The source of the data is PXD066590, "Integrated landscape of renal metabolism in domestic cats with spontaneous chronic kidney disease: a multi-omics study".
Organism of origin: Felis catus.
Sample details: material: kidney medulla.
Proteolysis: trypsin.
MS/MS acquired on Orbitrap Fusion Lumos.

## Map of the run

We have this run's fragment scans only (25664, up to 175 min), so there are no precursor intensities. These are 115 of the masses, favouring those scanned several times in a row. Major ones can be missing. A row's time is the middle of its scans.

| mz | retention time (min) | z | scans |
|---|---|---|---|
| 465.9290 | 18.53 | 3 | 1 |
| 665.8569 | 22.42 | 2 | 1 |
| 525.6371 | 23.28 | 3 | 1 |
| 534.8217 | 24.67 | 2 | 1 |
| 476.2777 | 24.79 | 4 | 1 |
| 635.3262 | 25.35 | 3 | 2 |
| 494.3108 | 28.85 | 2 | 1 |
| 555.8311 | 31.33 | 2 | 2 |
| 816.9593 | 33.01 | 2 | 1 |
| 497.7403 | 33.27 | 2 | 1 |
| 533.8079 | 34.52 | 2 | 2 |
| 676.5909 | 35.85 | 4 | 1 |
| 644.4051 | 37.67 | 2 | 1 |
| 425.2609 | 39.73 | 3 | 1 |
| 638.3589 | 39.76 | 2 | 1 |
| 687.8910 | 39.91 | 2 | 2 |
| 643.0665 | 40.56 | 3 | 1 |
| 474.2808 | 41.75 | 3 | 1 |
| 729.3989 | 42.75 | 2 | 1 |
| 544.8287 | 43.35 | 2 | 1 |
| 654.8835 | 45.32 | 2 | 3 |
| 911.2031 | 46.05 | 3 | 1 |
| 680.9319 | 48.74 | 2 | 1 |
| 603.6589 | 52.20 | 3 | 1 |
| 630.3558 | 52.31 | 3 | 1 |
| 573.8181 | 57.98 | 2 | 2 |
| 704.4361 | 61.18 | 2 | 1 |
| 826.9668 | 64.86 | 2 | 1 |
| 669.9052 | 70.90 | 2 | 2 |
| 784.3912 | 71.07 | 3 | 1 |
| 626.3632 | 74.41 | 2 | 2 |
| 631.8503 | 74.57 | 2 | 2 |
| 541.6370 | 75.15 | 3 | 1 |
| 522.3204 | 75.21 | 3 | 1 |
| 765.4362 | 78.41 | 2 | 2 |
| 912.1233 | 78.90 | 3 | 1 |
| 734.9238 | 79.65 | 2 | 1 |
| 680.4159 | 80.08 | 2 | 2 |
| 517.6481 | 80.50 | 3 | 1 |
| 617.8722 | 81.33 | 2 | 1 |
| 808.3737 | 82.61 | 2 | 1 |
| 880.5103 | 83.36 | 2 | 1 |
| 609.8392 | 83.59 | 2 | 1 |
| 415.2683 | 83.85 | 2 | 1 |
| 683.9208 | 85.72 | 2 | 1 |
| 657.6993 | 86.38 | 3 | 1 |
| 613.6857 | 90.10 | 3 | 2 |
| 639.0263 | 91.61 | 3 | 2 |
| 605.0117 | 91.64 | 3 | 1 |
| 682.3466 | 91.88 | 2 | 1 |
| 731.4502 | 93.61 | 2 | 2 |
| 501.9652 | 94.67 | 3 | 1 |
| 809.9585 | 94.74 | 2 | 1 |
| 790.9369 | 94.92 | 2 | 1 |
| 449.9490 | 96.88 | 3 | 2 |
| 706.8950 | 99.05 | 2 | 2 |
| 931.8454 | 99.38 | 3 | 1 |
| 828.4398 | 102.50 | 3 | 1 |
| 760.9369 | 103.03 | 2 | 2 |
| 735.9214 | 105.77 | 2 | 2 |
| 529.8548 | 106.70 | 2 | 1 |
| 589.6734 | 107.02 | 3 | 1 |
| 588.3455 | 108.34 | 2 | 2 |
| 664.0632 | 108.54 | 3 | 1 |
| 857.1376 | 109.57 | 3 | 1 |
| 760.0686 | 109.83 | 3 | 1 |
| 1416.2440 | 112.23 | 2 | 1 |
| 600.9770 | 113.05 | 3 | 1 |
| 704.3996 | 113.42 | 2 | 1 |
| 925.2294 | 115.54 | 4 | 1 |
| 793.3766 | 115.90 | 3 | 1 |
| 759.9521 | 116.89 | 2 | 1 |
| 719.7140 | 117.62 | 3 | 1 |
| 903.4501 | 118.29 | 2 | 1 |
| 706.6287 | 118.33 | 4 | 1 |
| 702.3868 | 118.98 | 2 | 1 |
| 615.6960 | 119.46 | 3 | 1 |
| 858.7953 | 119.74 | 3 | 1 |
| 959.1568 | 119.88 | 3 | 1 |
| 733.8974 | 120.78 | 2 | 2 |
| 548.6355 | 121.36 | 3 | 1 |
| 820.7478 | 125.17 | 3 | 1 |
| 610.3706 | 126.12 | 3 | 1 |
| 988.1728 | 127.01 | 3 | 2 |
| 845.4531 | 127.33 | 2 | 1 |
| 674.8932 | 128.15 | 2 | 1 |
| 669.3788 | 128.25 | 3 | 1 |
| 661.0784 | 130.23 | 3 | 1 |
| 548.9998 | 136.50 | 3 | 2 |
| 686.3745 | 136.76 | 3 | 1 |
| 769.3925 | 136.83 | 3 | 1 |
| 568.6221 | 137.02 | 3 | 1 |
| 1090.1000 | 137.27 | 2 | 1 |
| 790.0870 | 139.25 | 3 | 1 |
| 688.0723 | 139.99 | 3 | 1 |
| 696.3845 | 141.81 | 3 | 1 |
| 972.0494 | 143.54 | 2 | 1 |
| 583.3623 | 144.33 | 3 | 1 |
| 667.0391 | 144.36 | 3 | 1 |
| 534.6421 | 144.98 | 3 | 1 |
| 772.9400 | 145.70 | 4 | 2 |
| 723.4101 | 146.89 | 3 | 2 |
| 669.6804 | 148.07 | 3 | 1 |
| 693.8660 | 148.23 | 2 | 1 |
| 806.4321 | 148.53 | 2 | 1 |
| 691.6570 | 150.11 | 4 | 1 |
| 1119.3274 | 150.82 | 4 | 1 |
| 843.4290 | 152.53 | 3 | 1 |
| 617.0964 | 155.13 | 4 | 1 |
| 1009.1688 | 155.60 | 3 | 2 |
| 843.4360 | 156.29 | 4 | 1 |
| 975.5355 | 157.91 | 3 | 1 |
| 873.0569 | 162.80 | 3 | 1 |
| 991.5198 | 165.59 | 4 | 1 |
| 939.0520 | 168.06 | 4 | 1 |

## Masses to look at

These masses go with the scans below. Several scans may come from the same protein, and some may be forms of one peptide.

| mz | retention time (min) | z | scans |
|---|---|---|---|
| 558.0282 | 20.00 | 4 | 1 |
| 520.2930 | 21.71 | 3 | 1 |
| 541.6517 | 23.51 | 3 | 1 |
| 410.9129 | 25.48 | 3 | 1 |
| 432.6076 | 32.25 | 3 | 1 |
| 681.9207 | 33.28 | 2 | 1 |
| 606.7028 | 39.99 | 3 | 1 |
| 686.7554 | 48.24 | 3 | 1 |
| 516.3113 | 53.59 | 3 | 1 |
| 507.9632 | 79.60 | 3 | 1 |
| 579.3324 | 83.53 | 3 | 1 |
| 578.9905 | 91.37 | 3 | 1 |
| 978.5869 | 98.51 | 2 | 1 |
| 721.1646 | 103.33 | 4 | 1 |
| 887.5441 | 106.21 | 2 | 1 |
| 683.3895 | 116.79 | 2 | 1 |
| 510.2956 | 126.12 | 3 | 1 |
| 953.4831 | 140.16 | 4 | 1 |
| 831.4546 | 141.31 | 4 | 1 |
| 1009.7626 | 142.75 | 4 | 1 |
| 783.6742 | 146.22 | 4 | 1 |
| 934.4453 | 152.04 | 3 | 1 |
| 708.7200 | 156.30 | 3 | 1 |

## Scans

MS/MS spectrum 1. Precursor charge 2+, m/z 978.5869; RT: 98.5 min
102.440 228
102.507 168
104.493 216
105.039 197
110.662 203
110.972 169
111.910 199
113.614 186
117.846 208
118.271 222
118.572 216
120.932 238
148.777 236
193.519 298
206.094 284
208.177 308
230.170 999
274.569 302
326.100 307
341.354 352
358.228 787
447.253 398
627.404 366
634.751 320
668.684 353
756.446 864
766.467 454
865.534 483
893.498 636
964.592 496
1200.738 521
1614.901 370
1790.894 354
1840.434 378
Putative IDs: {"[TMT6plex]-QIGVEHVVVYINK[TMT6plex]": "almost certain, 99%"}
Peak annotations: 230.170 tag ion | 358.228 b1 | 447.253 b6++ | 627.404 b4 | 756.446 b5 | 766.467 y4 | 865.534 y5 | 893.498 b6 | 964.592 y6 | 1200.738 y8

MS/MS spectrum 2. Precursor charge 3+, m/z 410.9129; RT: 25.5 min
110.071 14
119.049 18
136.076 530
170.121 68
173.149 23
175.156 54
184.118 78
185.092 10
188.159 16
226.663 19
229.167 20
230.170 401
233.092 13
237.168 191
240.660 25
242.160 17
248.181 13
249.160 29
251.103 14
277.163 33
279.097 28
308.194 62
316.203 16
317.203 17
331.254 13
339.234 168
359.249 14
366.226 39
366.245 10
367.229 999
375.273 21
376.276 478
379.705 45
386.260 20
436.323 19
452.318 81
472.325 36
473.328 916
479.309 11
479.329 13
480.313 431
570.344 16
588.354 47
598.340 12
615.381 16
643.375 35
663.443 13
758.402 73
Putative IDs: no peptide assigned

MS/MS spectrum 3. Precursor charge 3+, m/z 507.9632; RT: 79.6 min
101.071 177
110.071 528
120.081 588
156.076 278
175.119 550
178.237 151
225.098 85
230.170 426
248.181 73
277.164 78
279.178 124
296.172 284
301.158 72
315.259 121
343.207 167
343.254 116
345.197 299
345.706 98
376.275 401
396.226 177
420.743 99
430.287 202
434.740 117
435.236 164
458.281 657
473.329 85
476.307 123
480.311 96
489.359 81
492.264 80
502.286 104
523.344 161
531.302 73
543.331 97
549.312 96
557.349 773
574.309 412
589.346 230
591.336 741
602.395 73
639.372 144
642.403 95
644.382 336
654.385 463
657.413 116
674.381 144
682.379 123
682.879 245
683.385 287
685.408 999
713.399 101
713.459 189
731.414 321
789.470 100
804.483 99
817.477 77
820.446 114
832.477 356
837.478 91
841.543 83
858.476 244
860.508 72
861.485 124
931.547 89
Putative IDs: {"[TMT6plex]-DIVQFVPYRR": "almost certain, 99%"}
Peak annotations: 101.071 imm(Q) | 120.081 imm(F) | 175.119 y1 | 230.170 tag ion | 296.172 y4++ | 345.197 b1 | 345.706 y5++ | 430.287 a2 | 458.281 b2 | 502.286 precursor-NH3+++ | 557.349 b3 | 574.309 y4-NH3 | 589.346 y9++ | 591.336 y4 | 657.413 a4 | 674.381 b9++ | 685.408 b4 | 804.483 a5 | 820.446 y6-NH3 | 832.477 b5 | 837.478 y6 | 931.547 b6

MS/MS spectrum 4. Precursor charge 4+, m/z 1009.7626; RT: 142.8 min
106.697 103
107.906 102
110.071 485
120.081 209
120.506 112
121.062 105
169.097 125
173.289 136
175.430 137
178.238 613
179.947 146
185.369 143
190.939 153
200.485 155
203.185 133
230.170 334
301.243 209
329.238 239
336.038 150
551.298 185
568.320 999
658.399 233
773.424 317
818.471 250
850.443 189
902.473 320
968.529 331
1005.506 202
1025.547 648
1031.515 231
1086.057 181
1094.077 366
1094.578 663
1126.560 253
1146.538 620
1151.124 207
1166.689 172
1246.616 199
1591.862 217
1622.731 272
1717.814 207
Putative IDs: {"[TMT6plex]-VLSEDEEDVDFDIIHNANDTFTVK[TMT6plex]YVPPAAGR via the M+1 peak": "about even, 45%", "[TMT6plex]-VLSEDEEDVDFDIIHN[Deamidated]ANDTFTVK[TMT6plex]YVPPAAGR": "about even, 40%"}
The 1 Da shift has two readings: isotope or deamidation.
Peak annotations (best match): 110.071 imm(H) | 120.081 imm(F) | 169.097 PA internal | 230.170 tag ion | 301.243 a1 | 329.238 b1 | 551.298 y6-NH3 | 568.320 y6 | 658.399 b4 | 773.424 b5 | 818.471 y13++ | 902.473 b6 | 968.529 y16++ | 1025.547 y17++ | 1031.515 b7 | 1094.077 y18++ | 1094.578 y18++ 13C | 1126.560 y28+++ | 1146.538 b8 | 1622.731 b12 | 1717.814 b13-H2O

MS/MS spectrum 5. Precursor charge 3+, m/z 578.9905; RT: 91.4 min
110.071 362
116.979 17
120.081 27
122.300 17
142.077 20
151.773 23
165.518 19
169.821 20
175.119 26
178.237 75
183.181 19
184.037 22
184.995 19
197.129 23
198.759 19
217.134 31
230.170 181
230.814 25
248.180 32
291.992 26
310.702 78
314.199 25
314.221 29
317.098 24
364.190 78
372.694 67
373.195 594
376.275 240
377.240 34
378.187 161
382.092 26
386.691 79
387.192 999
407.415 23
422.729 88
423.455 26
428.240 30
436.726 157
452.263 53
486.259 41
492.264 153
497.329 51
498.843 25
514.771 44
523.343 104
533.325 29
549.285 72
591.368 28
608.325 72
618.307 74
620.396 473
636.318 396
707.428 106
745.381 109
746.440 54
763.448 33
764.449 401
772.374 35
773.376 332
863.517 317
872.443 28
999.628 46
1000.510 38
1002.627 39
Putative IDs: {"[TMT6plex]-FN[Deamidated]GSHVVGSPFK[TMT6plex]": "almost certain, 99%"}
Peak annotations: 110.071 imm(H) | 120.081 imm(F) | 230.170 tag ion | 310.702 y3++ | 376.275 y1 | 377.240 b1 | 378.187 b5-H2O++ | 387.192 b5++ | 436.726 b6++ | 486.259 b7++ | 492.264 b2 | 514.771 b8++ | 523.343 y2 | 549.285 b3 | 608.325 a4 | 618.307 b4-H2O | 620.396 y3 | 636.318 b4 | 707.428 y4 | 745.381 a5 | 746.440 y5-H2O | 764.449 y5 | 773.376 b5 | 863.517 y6 | 872.443 b6

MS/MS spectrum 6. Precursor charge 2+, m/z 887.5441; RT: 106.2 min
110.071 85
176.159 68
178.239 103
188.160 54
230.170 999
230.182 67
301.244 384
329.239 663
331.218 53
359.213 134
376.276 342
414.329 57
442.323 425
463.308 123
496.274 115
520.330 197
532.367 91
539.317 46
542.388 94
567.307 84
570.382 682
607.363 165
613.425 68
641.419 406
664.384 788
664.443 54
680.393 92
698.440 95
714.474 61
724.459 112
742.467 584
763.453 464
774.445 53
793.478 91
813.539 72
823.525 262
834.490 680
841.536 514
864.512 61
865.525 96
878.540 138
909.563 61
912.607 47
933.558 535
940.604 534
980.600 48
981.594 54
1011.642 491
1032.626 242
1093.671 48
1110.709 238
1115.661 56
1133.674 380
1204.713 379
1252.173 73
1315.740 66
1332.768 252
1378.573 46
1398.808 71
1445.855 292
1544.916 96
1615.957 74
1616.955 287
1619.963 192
Putative IDs: {"[TMT6plex]-VLQATVVAVGSGSK[TMT6plex]": "almost certain, 99%"}
Peak annotations: 230.170 tag ion | 301.244 a1 | 329.239 b1 | 376.276 y1 | 414.329 a2 | 442.323 b2 | 463.308 y2 | 520.330 y3 | 542.388 a3 | 570.382 b3 | 607.363 y4 | 613.425 a4 | 641.419 b4 | 664.384 y5 | 714.474 a5 | 724.459 b5-H2O | 742.467 b5 | 763.453 y6 | 813.539 a6 | 823.525 b6-H2O | 834.490 y7 | 841.536 b6 | 878.540 precursor-H2O++ | 912.607 a7 | 933.558 y8 | 940.604 b7 | 1011.642 b8 | 1032.626 y9 | 1110.709 b9 | 1115.661 y10-H2O | 1133.674 y10 | 1204.713 y11 | 1315.740 y12-NH3 | 1332.768 y12 | 1398.808 b13 | 1445.855 y13

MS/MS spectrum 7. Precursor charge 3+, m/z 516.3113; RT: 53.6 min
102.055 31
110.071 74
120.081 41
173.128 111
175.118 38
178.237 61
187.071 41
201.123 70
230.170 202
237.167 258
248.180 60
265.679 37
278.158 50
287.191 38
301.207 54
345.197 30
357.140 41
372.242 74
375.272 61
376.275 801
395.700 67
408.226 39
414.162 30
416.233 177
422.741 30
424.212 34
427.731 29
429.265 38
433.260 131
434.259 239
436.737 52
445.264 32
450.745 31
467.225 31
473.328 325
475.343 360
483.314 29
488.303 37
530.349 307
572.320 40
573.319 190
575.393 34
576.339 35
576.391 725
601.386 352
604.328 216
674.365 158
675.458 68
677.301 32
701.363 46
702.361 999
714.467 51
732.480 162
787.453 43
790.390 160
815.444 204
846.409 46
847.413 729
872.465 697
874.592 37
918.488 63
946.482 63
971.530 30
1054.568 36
Putative IDs: {"[TMT6plex]-AAGSGELGVTVK[TMT6plex]": "almost certain, 99%"}
Peak annotations: 102.055 imm(E) | 173.128 VT-CO internal | 187.071 GE internal | 201.123 VT internal | 230.170 tag ion | 301.207 b1 | 372.242 b2 | 376.275 y1 | 429.265 b3 | 475.343 y2 | 573.319 b5 | 576.391 y3 | 674.365 a6 | 675.458 y4 | 702.361 b6 | 714.467 y5-H2O | 732.480 y5 | 787.453 a7 | 815.444 b7 | 872.465 b8 | 971.530 b9 | 1054.568 b10-H2O

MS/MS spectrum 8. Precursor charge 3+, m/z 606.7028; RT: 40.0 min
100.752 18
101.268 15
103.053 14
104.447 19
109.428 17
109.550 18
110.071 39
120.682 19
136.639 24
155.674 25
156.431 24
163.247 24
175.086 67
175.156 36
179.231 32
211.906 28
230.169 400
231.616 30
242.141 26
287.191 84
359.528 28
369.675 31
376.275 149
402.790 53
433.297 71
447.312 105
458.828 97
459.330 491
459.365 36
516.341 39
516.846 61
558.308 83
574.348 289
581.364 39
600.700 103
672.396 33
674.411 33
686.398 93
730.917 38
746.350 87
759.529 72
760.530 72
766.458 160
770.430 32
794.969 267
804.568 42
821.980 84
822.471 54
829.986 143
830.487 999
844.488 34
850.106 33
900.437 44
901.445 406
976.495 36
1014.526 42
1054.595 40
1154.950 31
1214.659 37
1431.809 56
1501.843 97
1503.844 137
Putative IDs: {"[TMT6plex]-GPSSVEDIK[TMT6plex]AK[TMT6plex]": "almost certain, 99%"}
Peak annotations: 230.169 tag ion | 287.191 b1 | 376.275 y1 | 402.790 y3++ | 447.312 y2 | 459.330 y4++ | 516.846 y5++ | 558.308 b4 | 581.364 y6++ | 600.700 precursor-H2O+++ | 674.411 y8++ | 686.398 b9++ | 766.458 y10++ | 804.568 y3 | 901.445 b7 | 1014.526 b8

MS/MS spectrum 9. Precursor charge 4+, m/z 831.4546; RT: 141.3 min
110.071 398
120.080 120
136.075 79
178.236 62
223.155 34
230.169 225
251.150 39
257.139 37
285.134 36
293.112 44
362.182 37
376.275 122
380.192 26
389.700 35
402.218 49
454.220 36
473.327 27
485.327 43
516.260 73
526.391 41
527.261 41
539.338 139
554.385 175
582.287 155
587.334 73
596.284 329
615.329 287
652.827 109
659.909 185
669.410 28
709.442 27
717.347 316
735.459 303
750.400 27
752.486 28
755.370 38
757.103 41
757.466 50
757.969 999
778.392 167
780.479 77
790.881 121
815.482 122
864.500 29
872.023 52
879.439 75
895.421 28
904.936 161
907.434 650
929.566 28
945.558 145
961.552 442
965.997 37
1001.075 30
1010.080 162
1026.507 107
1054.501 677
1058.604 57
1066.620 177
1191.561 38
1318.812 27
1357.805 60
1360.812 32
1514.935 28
Putative IDs: {"[TMT6plex]-GDNVYEFHLEFLDPVK[TMT6plex]PEPVYK[TMT6plex]": "almost certain, 99%"}
Peak annotations: 110.071 imm(H) | 120.080 imm(F) | 136.075 imm(Y) | 223.155 HL-CO internal | 230.169 tag ion | 251.150 HL internal | 257.139 FH-CO internal | 285.134 FH internal | 293.112 YE internal | 362.182 HLE-H2O internal | 376.275 y1 | 380.192 HLE internal | 402.218 b2 | 516.260 b3 | 527.261 EFHL internal | 539.338 y2 | 554.385 PVK[TMT6plex] internal | 587.334 a4 | 596.284 b8++ | 615.329 b4 | 652.827 b9++ | 659.909 y7++ | 669.410 DPVK[TMT6plex] internal | 709.442 y8++ | 717.347 b10++ | 735.459 y4 | 750.400 a5 | 757.103 y15+++ | 757.969 y9++ | 778.392 b5 | 780.479 PVK[TMT6plex]PE internal | 790.881 b11++ | 815.482 y10++ | 864.500 y5 | 872.023 y11++ | 879.439 a6 | 904.936 b13++ | 907.434 b6 | 945.558 y12++ | 961.552 y6 | 1001.075 y13-H2O++ | 1010.080 y13++ | 1026.507 a7 | 1054.501 b7 | 1066.620 y14++ | 1191.561 b8 | 1318.812 y7 | 1514.935 y9

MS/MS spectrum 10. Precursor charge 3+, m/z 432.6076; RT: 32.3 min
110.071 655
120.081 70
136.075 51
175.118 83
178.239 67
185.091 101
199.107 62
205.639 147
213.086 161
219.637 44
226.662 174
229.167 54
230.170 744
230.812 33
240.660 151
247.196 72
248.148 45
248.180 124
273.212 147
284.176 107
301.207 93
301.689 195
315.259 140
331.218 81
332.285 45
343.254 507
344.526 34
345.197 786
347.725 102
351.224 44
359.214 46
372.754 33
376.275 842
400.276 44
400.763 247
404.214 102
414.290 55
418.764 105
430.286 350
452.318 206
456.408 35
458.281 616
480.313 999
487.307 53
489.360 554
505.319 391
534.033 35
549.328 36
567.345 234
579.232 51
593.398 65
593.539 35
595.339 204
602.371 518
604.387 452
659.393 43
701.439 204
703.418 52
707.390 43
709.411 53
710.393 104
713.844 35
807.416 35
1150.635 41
Putative IDs: {"[TMT6plex]-LHITPEK[TMT6plex]": "almost certain, 99%"}
Peak annotations: 110.071 imm(H) | 199.107 TP internal | 230.170 tag ion | 240.660 b2++ | 301.689 y3++ | 315.259 a1 | 343.254 b1 | 347.725 b4++ | 376.275 y1 | 452.318 a2 | 480.313 b2 | 487.307 y2-H2O | 505.319 y2 | 593.398 b3 | 602.371 y3 | 703.418 y4

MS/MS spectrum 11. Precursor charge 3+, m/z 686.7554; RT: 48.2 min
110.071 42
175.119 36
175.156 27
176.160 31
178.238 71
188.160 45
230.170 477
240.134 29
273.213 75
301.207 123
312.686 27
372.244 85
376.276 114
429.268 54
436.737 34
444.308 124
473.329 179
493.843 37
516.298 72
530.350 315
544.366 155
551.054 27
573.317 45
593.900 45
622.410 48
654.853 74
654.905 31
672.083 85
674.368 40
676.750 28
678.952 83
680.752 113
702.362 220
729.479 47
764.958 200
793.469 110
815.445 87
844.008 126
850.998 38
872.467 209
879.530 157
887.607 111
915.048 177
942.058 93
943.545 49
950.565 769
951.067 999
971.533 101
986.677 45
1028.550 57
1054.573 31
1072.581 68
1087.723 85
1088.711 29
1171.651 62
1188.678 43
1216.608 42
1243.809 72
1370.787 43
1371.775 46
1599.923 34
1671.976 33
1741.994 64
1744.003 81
Against scan 7, the neutral mass is about 511.33 Da heavier. The peaks in common include that scan's b2, b3, b5, b6, b7, b8, b9 and y1. Shifted by that mass: scan 7's y2 to 986.677 (y5 here), y3 to 1087.723 (y6 here), y5 to 1243.809 (y8 here).
Putative IDs: {"[TMT6plex]-AAGSGELGVTVK[TMT6plex]GPK[TMT6plex]": "almost certain, 99%"}
Peak annotations: 230.170 tag ion | 273.213 a1 | 301.207 b1 | 372.244 b2 | 376.276 y1 | 429.268 b3 | 444.308 y4++ | 473.329 y2 | 493.843 y5++ | 516.298 b4 | 530.350 y3 | 544.366 y6++ | 573.317 b5 | 593.900 y7++ | 622.410 y8++ | 674.368 a6 | 678.952 y9++ | 680.752 precursor-H2O+++ | 702.362 b6 | 764.958 b12++ | 793.469 b13++ | 815.445 b7 | 844.008 y13++ | 872.467 b8 | 879.530 y14++ | 887.607 y4 | 943.545 a9 | 971.533 b9 | 986.677 y5 | 1054.573 b10-H2O | 1072.581 b10 | 1087.723 y6 | 1171.651 b11 | 1243.809 y8

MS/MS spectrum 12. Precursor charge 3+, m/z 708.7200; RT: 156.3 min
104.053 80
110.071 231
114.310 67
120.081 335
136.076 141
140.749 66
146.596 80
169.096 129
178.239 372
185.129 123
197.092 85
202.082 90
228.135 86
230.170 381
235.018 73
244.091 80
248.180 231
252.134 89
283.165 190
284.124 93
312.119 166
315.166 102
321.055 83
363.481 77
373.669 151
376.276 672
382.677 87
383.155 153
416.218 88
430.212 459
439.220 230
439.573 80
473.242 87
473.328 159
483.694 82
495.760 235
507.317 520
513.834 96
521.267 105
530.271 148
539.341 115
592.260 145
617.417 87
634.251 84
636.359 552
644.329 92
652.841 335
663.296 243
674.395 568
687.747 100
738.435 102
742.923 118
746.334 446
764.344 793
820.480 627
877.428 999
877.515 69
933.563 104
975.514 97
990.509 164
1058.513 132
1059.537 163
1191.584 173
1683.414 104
Putative IDs: {"[TMT6plex]-C[Carbamidomethyl]SDATLLSNLLAEMK[TMT6plex]": "almost certain, 99%"}
Peak annotations: 104.053 imm(M) | 185.129 LA internal | 202.082 SN internal | 228.135 NL internal | 230.170 tag ion | 315.166 LSN internal | 376.276 y1 | 507.317 y2 | 592.260 b3 | 636.359 y3 | 663.296 b4 | 746.334 b5-H2O | 764.344 b5 | 820.480 y5 | 877.428 b6 | 933.563 y6 | 990.509 b7 | 1059.537 b8-H2O | 1191.584 b9

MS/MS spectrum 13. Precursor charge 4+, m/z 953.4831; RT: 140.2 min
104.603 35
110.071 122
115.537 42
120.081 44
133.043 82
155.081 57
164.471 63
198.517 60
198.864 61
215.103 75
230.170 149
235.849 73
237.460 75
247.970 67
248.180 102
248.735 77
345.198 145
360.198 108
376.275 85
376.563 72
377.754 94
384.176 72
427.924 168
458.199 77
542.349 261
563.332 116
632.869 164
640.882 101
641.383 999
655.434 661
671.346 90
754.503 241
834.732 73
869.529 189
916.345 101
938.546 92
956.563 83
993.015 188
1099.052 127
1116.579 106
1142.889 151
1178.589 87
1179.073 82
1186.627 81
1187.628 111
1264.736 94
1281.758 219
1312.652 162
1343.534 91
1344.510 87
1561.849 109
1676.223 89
Putative IDs: {"[TMT6plex]-ALGALVDSC[Carbamidomethyl]APGLC[Carbamidomethyl]PDWESWDPRK[TMT6plex]PVDNAR": "highly likely, 90%"}
Peak annotations: 133.043 imm(C(cam)) | 155.081 PG internal | 215.103 VD internal | 230.170 tag ion | 360.198 y3 | 427.924 y9+++ | 458.199 y4-NH3 | 542.349 b4 | 632.869 y9-NH3++ | 641.383 y9++ | 655.434 b5 | 671.346 y6 | 754.503 b6 | 869.529 b7 | 938.546 b8-H2O | 956.563 b8 | 993.015 y14++ | 1099.052 y16++ | 1179.073 y17++ | 1187.628 b10 | 1264.736 y9-NH3 | 1281.758 y9 | 1312.652 y20++

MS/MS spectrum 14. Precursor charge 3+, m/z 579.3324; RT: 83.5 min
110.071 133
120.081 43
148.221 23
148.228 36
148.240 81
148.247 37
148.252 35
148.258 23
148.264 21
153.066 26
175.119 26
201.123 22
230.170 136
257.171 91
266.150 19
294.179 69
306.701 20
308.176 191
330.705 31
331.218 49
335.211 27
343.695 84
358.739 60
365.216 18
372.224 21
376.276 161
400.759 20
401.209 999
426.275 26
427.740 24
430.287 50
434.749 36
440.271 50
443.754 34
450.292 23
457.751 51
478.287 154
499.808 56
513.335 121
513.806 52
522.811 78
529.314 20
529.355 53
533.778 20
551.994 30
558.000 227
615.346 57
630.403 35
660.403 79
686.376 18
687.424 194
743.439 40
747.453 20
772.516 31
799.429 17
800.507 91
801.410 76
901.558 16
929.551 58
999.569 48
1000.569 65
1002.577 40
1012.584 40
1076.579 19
Putative IDs: {"[TMT6plex]-TVVTGIEM[Oxidation]FHK[TMT6plex]": "almost certain, 99%"}
Peak annotations: 110.071 imm(H) | 120.081 imm(F) | 230.170 tag ion | 257.171 y2++ | 330.705 y3++ | 331.218 b1 | 376.276 y1 | 430.287 b2 | 513.335 y2 | 529.355 b3 | 558.000 precursor-CH4SO+++ | 630.403 b4 | 660.403 y3 | 687.424 b5 | 743.439 y4-CH4SO | 772.516 a6 | 800.507 b6 | 901.558 a7 | 929.551 b7 | 1012.584 b8-CH4SO | 1076.579 b8

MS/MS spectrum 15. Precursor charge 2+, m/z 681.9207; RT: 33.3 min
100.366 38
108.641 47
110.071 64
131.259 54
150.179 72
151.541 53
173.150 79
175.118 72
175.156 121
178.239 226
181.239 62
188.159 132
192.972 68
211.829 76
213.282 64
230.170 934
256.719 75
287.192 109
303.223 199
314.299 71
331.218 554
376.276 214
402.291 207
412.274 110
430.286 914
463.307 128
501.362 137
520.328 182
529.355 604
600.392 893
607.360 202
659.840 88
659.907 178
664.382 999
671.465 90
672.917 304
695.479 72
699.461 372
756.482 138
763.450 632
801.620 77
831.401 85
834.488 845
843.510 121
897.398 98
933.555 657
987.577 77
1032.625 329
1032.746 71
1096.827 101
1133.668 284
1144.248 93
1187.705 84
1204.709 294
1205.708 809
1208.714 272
Relative to scan 6, this peptide measures about 411.25 Da lighter. The peaks in common include that scan's y2, y3, y4, y5, y6, y7, y8 and y9. Shifted by that mass: scan 6's b5 to 331.218 (b1 here), b6 to 430.286 (b2 here), b7 to 529.355 (b3 here), b8 to 600.392 (b4 here), b9 to 699.461 (b5 here).
Putative IDs: {"[TMT6plex]-TVVAVGSGSK[TMT6plex]": "almost certain, 99%"}
Peak annotations: 230.170 tag ion | 303.223 a1 | 331.218 b1 | 376.276 y1 | 402.291 a2 | 412.274 b2-H2O | 430.286 b2 | 463.307 y2 | 501.362 a3 | 520.328 y3 | 529.355 b3 | 600.392 b4 | 607.360 y4 | 664.382 y5 | 671.465 a5 | 672.917 precursor-H2O++ | 699.461 b5 | 756.482 b6 | 763.450 y6 | 834.488 y7 | 843.510 b7 | 933.555 y8 | 1032.625 y9

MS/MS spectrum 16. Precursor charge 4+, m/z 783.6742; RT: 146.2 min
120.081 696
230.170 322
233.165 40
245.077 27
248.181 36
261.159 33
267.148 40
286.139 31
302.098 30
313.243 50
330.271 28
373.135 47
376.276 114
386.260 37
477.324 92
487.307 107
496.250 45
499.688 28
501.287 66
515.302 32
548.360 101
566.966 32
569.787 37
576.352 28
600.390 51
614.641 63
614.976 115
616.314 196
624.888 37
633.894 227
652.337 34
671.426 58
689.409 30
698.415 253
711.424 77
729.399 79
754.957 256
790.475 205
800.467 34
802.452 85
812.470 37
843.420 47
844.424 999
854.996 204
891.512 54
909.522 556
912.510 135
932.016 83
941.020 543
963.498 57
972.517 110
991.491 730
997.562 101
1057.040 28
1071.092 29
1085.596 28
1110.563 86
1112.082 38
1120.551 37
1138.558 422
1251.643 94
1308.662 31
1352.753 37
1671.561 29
Putative IDs: {"[TMT6plex]-GVDDLDFFIGDEAIEK[TMT6plex]PTYATK[TMT6plex]": "almost certain, 99%"}
Peak annotations: 120.081 imm(F) | 230.170 tag ion | 233.165 FI-CO internal | 245.077 DE internal | 261.159 FI internal | 286.139 IGD internal | 302.098 GDE internal | 373.135 GDEA internal | 376.276 y1 | 386.260 b2 | 477.324 y2 | 487.307 EK[TMT6plex] internal | 501.287 b3 | 548.360 y3 | 600.390 IEK[TMT6plex] internal | 616.314 b4 | 624.888 y7-H2O++ | 633.894 y7++ | 671.426 AIEK[TMT6plex] internal | 689.409 y8-H2O++ | 698.415 y8++ | 711.424 y4 | 729.399 b5 | 754.957 y9++ | 790.475 y10++ | 812.470 y5 | 844.424 b6 | 854.996 y11++ | 891.512 y6-H2O | 909.522 y6 | 912.510 y12++ | 932.016 y13-H2O++ | 941.020 y13++ | 963.498 a7 | 991.491 b7 | 997.562 y14++ | 1071.092 y15++ | 1110.563 a8 | 1112.082 b16++ | 1120.551 b8-H2O | 1138.558 b8 | 1251.643 b9 | 1308.662 b10

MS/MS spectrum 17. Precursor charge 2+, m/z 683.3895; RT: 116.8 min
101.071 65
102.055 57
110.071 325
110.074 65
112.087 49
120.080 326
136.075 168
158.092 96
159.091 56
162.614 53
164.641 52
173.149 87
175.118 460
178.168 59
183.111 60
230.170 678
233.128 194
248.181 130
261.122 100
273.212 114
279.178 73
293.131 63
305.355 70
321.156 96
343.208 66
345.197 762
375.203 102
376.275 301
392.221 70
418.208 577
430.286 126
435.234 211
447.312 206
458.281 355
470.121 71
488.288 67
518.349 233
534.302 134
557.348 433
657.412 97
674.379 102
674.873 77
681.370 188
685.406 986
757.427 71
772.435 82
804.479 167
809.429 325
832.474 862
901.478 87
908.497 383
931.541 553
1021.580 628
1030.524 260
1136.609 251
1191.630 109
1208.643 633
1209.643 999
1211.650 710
Against scan 3, this peptide measures about 156.10 Da lighter. The peaks in common include scan 3's b1, b2, b3, b4, b5, b6 and y1. Moved by the same mass: scan 3's y4 to 435.234 (y3 here), y6 to 681.370 (y5 here).
Putative IDs: {"[TMT6plex]-DIVQFVPYR": "almost certain, 99%"}
Peak annotations: 101.071 imm(Q) | 112.087 imm(R-NH3) | 120.080 imm(F) | 136.075 imm(Y) | 158.092 y1-NH3 | 175.118 y1 | 230.170 tag ion | 233.128 PY-CO internal | 261.122 PY internal | 321.156 y2-NH3 | 345.197 b1 | 375.203 VQF internal | 418.208 y3-NH3 | 430.286 a2 | 435.234 y3 | 458.281 b2 | 488.288 IVQF internal | 534.302 y4 | 557.348 b3 | 657.412 a4 | 674.379 precursor-H2O++ | 674.873 precursor-NH3++ | 681.370 y5 | 685.406 b4 | 804.479 a5 | 809.429 y6 | 832.474 b5 | 908.497 y7 | 931.541 b6 | 1021.580 y8

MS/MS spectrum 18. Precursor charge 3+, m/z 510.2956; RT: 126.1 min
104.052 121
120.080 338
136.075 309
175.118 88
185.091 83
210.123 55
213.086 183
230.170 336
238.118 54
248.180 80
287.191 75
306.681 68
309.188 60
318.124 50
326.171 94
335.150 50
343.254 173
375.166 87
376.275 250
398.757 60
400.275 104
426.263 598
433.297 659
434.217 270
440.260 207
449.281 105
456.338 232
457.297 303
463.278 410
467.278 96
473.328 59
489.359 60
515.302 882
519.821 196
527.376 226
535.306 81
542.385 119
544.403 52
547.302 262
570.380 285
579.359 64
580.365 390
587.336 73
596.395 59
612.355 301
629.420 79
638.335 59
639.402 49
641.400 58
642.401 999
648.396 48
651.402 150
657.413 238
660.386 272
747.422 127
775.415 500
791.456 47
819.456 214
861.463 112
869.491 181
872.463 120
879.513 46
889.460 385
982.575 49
Putative IDs: {"[TMT6plex]-GLGLSPDLIVC[Carbamidomethyl]R": "almost certain, 99%"}
Peak annotations: 175.118 y1 | 230.170 tag ion | 287.191 b1 | 318.124 y2-NH3 | 326.171 PDL internal | 335.150 y2 | 400.275 b2 | 434.217 y3 | 457.297 b3 | 542.385 a4 | 547.302 y4 | 570.380 b4 | 629.420 a5 | 639.402 b5-H2O | 657.413 b5 | 660.386 y5 | 775.415 y6 | 869.491 b7 | 872.463 y7 | 982.575 b8

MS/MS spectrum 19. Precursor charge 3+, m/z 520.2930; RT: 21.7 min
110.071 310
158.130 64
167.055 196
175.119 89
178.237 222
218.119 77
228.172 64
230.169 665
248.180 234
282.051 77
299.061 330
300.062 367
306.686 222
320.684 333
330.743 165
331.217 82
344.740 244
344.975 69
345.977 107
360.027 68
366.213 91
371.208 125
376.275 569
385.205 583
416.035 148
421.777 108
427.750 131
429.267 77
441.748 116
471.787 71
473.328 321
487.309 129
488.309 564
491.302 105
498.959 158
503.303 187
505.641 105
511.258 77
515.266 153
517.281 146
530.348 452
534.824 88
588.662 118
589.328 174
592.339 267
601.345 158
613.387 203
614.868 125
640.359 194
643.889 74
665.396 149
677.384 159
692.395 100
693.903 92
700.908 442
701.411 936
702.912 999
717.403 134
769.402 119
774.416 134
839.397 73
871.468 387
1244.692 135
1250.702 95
Putative IDs: {"[TMT6plex]-ATTHEIM[Oxidation]GPK[TMT6plex]": "highly likely, 95%"}
Peak annotations: 110.071 imm(H) | 230.169 tag ion | 320.684 b4++ | 376.275 y1 | 385.205 b5++ | 441.748 b6++ | 473.328 y2 | 498.959 precursor-CH4SO+++ | 503.303 b3 | 515.266 b7++ | 530.348 y3 | 613.387 y4-CH4SO | 640.359 b4 | 677.384 y4 | 769.402 b5

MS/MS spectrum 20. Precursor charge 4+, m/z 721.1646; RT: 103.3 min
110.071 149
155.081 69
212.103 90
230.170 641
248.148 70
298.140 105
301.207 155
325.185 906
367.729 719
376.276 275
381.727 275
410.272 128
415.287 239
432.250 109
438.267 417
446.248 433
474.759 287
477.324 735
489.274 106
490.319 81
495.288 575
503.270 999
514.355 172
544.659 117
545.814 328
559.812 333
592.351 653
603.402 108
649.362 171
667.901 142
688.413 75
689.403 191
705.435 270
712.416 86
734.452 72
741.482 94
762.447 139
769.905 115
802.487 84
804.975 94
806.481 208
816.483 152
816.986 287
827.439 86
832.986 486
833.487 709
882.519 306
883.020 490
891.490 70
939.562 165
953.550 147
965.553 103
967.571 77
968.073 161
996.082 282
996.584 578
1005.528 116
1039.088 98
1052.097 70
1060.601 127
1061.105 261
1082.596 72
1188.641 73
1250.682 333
Putative IDs: {"[TMT6plex]-AHGPGLEGGLVGK[TMT6plex]PAEFTIDTK[TMT6plex]": "almost certain, 99%"}
Peak annotations: 110.071 imm(H) | 155.081 GP internal | 212.103 GPG internal | 230.170 tag ion | 248.148 b3++ | 298.140 PAE internal | 301.207 b1 | 325.185 b5++ | 376.276 y1 | 381.727 b6++ | 410.272 a2 | 415.287 GK[TMT6plex] internal | 438.267 b2 | 446.248 b7++ | 474.759 b8++ | 477.324 y2 | 495.288 b3 | 503.270 b9++ | 514.355 VGK[TMT6plex] internal | 544.659 b13+++ | 559.812 b10++ | 649.362 b5 | 688.413 y4-NH3 | 705.435 y4 | 734.452 a6 | 762.447 b6 | 806.481 y5 | 816.483 b13++ | 816.986 b13++ 13C | 832.986 y11++ | 833.487 y11++ 13C | 882.519 y12++ | 883.020 y12++ 13C | 891.490 b7 | 953.550 y6 | 967.571 y14++ | 968.073 y14++ 13C | 996.082 y15++ | 996.584 y15++ 13C | 1005.528 b9 | 1052.097 y16-NH3++ | 1060.601 y16++ | 1061.105 y16++ 13C | 1082.596 y7 | 1250.682 y9

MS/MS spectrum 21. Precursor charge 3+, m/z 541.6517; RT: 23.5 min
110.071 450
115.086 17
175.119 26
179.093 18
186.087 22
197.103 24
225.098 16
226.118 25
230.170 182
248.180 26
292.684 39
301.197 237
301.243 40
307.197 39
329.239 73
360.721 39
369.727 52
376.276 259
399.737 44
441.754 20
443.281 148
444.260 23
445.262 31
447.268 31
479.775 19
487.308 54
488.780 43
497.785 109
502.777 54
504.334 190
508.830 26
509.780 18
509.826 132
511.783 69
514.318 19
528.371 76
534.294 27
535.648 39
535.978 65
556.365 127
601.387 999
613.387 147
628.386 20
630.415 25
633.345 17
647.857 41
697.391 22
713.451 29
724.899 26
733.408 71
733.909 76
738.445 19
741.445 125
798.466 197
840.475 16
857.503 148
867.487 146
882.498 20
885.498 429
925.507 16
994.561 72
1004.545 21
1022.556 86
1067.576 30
Putative IDs: {"[TMT6plex]-VNIGQGSHPQK[TMT6plex]": "almost certain, 99%"}
Peak annotations: 110.071 imm(H) | 186.087 GQ internal | 197.103 SH-CO internal | 225.098 SH internal | 226.118 PQ internal | 230.170 tag ion | 292.684 y3-NH3++ | 301.197 y3++ | 301.243 a1 | 329.239 b1 | 369.727 y4++ | 376.276 y1 | 441.754 y6++ | 443.281 b2 | 487.308 y2-NH3 | 502.777 b8-H2O++ | 504.334 y2 | 511.783 b8++ | 528.371 a3 | 534.294 y8++ | 535.648 precursor-H2O+++ | 535.978 precursor-NH3+++ | 556.365 b3 | 601.387 y3 | 613.387 b4 | 647.857 y10++ | 713.451 a5 | 738.445 y4 | 741.445 b5 | 798.466 b6 | 857.503 a7 | 867.487 b7-H2O | 882.498 y6 | 885.498 b7 | 994.561 a8 | 1004.545 b8-H2O | 1022.556 b8 | 1067.576 y8

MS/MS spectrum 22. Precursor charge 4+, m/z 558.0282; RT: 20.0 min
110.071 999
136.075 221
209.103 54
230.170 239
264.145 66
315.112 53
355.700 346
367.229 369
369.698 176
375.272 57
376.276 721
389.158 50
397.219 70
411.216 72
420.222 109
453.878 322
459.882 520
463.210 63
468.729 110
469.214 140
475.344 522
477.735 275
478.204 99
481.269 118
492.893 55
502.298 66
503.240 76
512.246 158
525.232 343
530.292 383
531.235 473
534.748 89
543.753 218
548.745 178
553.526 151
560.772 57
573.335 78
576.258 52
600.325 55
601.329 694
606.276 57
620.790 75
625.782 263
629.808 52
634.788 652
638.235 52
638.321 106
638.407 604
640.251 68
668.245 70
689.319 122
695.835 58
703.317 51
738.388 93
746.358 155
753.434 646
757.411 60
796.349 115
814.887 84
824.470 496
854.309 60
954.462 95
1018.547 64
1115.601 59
Putative IDs: {"[TMT6plex]-HYAHTDC[Carbamidomethyl]PGHADYVK[TMT6plex]": "almost certain, 99%"}
Peak annotations: 110.071 imm(H) | 136.075 imm(Y) | 209.103 AH internal | 230.170 tag ion | 315.112 C[Carbamidomethyl]PG internal | 367.229 b1 | 369.698 b4++ | 376.276 y1 | 411.216 b5-H2O++ | 420.222 b5++ | 468.729 b6-H2O++ | 469.214 b10+++ | 475.344 y2 | 477.735 b6++ | 478.204 PGHAD internal | 481.269 y6++ | 492.893 b11+++ | 502.298 a2 | 530.292 b2 | 531.235 b12+++ | 548.745 b7-H2O++ | 553.526 precursor-H2O++++ | 573.335 a3 | 601.329 b3 | 606.276 b8++ | 625.782 b9-H2O++ | 629.808 y9-NH3++ | 634.788 b9++ | 638.321 y9++ | 638.407 y3 | 695.835 y10++ | 703.317 b10++ | 738.388 b4 | 746.358 y11++ | 753.434 y4 | 796.349 b12++ | 814.887 y12++ | 824.470 y5 | 954.462 b6 | 1018.547 y7 | 1115.601 y8

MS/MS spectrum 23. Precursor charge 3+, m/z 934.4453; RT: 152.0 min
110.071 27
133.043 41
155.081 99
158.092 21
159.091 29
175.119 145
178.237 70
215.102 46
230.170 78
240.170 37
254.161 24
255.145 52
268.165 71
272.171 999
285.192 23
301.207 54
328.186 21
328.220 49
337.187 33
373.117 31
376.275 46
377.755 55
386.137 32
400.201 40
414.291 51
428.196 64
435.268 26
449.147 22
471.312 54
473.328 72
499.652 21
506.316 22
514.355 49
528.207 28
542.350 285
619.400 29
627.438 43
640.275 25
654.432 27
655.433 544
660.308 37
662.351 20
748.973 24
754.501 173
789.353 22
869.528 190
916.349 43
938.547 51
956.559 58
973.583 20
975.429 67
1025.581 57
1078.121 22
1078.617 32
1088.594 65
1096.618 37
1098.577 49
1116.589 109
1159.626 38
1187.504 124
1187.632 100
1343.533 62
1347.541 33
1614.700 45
Compared with scan 13, the neutral mass is about 1009.59 Da lighter. Shared peaks include that scan's b4, b5, b6, b7, b8 and b10. Shifted by that mass: scan 13's y9 to 272.171 (y2 here).
Putative IDs: {"[TMT6plex]-ALGALVDSC[Carbamidomethyl]APGLC[Carbamidomethyl]PDWESWDPR": "almost certain, 99%"}
Peak annotations: 133.043 imm(C(cam)) | 155.081 PG internal | 158.092 y1-NH3 | 159.091 imm(W) | 175.119 y1 | 215.102 VD internal | 230.170 tag ion | 254.161 y2-H2O | 255.145 y2-NH3 | 268.165 PGL internal | 272.171 y2 | 301.207 b1 | 328.186 LVD internal | 373.117 C[Carbamidomethyl]PD internal | 414.291 b2 | 428.196 PGLC[Carbamidomethyl] internal | 471.312 b3 | 514.355 a4 | 528.207 PDWE internal | 542.350 b4 | 627.438 a5 | 640.275 PGLC[Carbamidomethyl]PD internal | 655.433 b5 | 660.308 y5 | 754.501 b6 | 789.353 y6 | 869.528 b7 | 938.547 b8-H2O | 956.559 b8 | 975.429 y7 | 1088.594 a9 | 1098.577 b9-H2O | 1116.589 b9 | 1159.626 a10 | 1187.504 y9 | 1187.632 b10 | 1347.541 y10 | 1614.700 y13

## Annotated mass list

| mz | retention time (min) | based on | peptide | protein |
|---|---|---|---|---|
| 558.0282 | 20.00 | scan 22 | [TMT6plex]-HYAHTDC[Carbamidomethyl]PGHADYVK[TMT6plex] | TUFM |
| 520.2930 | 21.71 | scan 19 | [TMT6plex]-ATTHEIM[Oxidation]GPK[TMT6plex] | PICALM |
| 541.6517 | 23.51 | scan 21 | [TMT6plex]-VNIGQGSHPQK[TMT6plex] | FLNB |
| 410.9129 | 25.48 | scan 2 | unknown | - |
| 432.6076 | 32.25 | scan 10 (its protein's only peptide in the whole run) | [TMT6plex]-LHITPEK[TMT6plex] | SACM1L (rests on one peptide) |
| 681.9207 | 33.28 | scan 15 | [TMT6plex]-TVVAVGSGSK[TMT6plex] | 10 kDa heat shock protein, mitochondrial (A0ABI7YC17) |
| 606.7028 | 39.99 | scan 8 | [TMT6plex]-GPSSVEDIK[TMT6plex]AK[TMT6plex] | NPM1 |
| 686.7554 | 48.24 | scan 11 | [TMT6plex]-AAGSGELGVTVK[TMT6plex]GPK[TMT6plex] | FLNB |
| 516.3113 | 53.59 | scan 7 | [TMT6plex]-AAGSGELGVTVK[TMT6plex] | FLNB |
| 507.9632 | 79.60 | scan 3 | [TMT6plex]-DIVQFVPYRR | CPNE1 |
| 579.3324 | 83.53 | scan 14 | [TMT6plex]-TVVTGIEM[Oxidation]FHK[TMT6plex] | TUFM |
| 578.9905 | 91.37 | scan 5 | [TMT6plex]-FN[Deamidated]GSHVVGSPFK[TMT6plex] | FLNB |
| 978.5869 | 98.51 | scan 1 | [TMT6plex]-QIGVEHVVVYINK[TMT6plex] | TUFM |
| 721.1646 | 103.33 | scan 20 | [TMT6plex]-AHGPGLEGGLVGK[TMT6plex]PAEFTIDTK[TMT6plex] | FLNB |
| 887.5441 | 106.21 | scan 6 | [TMT6plex]-VLQATVVAVGSGSK[TMT6plex] | 10 kDa heat shock protein, mitochondrial (A0ABI7YC17) |
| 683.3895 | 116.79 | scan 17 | [TMT6plex]-DIVQFVPYR | CPNE1 |
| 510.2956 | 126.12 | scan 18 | [TMT6plex]-GLGLSPDLIVC[Carbamidomethyl]R | CTPS2 |
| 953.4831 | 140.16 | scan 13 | [TMT6plex]-ALGALVDSC[Carbamidomethyl]APGLC[Carbamidomethyl]PDWESWDPRK[TMT6plex]PVDNAR | FLNB |
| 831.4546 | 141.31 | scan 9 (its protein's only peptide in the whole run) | [TMT6plex]-GDNVYEFHLEFLDPVK[TMT6plex]PEPVYK[TMT6plex] | HACD3 (rests on one peptide) |
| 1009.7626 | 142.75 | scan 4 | [TMT6plex]-VLSEDEEDVDFDIIHNANDTFTVK[TMT6plex]YVPPAAGR via the M+1 peak (uncertain) | FLNB |
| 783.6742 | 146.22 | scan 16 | [TMT6plex]-GVDDLDFFIGDEAIEK[TMT6plex]PTYATK[TMT6plex] | ACTR3 |
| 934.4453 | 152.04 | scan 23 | [TMT6plex]-ALGALVDSC[Carbamidomethyl]APGLC[Carbamidomethyl]PDWESWDPR | FLNB |
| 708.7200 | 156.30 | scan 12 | [TMT6plex]-C[Carbamidomethyl]SDATLLSNLLAEMK[TMT6plex] | AP3D1 |

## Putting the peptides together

- Scans 1, 14 and 22: 3 peptides of Elongation factor Tu (TUFM, A0ABI7Z494). These scans cover residues 392-406, 441-453 and 572-582 of its 723 residues.
- Scans 3 and 17: 2 peptides of C2 domain-containing protein (CPNE1, A0ABI7ZVQ2). These scans cover residues 560-569 of its 618 residues.
- Scans 4, 5, 7, 11, 13, 20, 21 and 23: 8 peptides of Calponin-homology (CH) domain-containing protein (FLNB, A0ABI7YC43). These scans cover residues 170-199, 481-495, 734-744, 787-818, 1045-1066 and 2392-2403 of its 2633 residues.
- Scans 6 and 15: 2 peptides of 10 kDa heat shock protein, mitochondrial (A0ABI7YC17). These scans cover residues 172-185 of its 233 residues.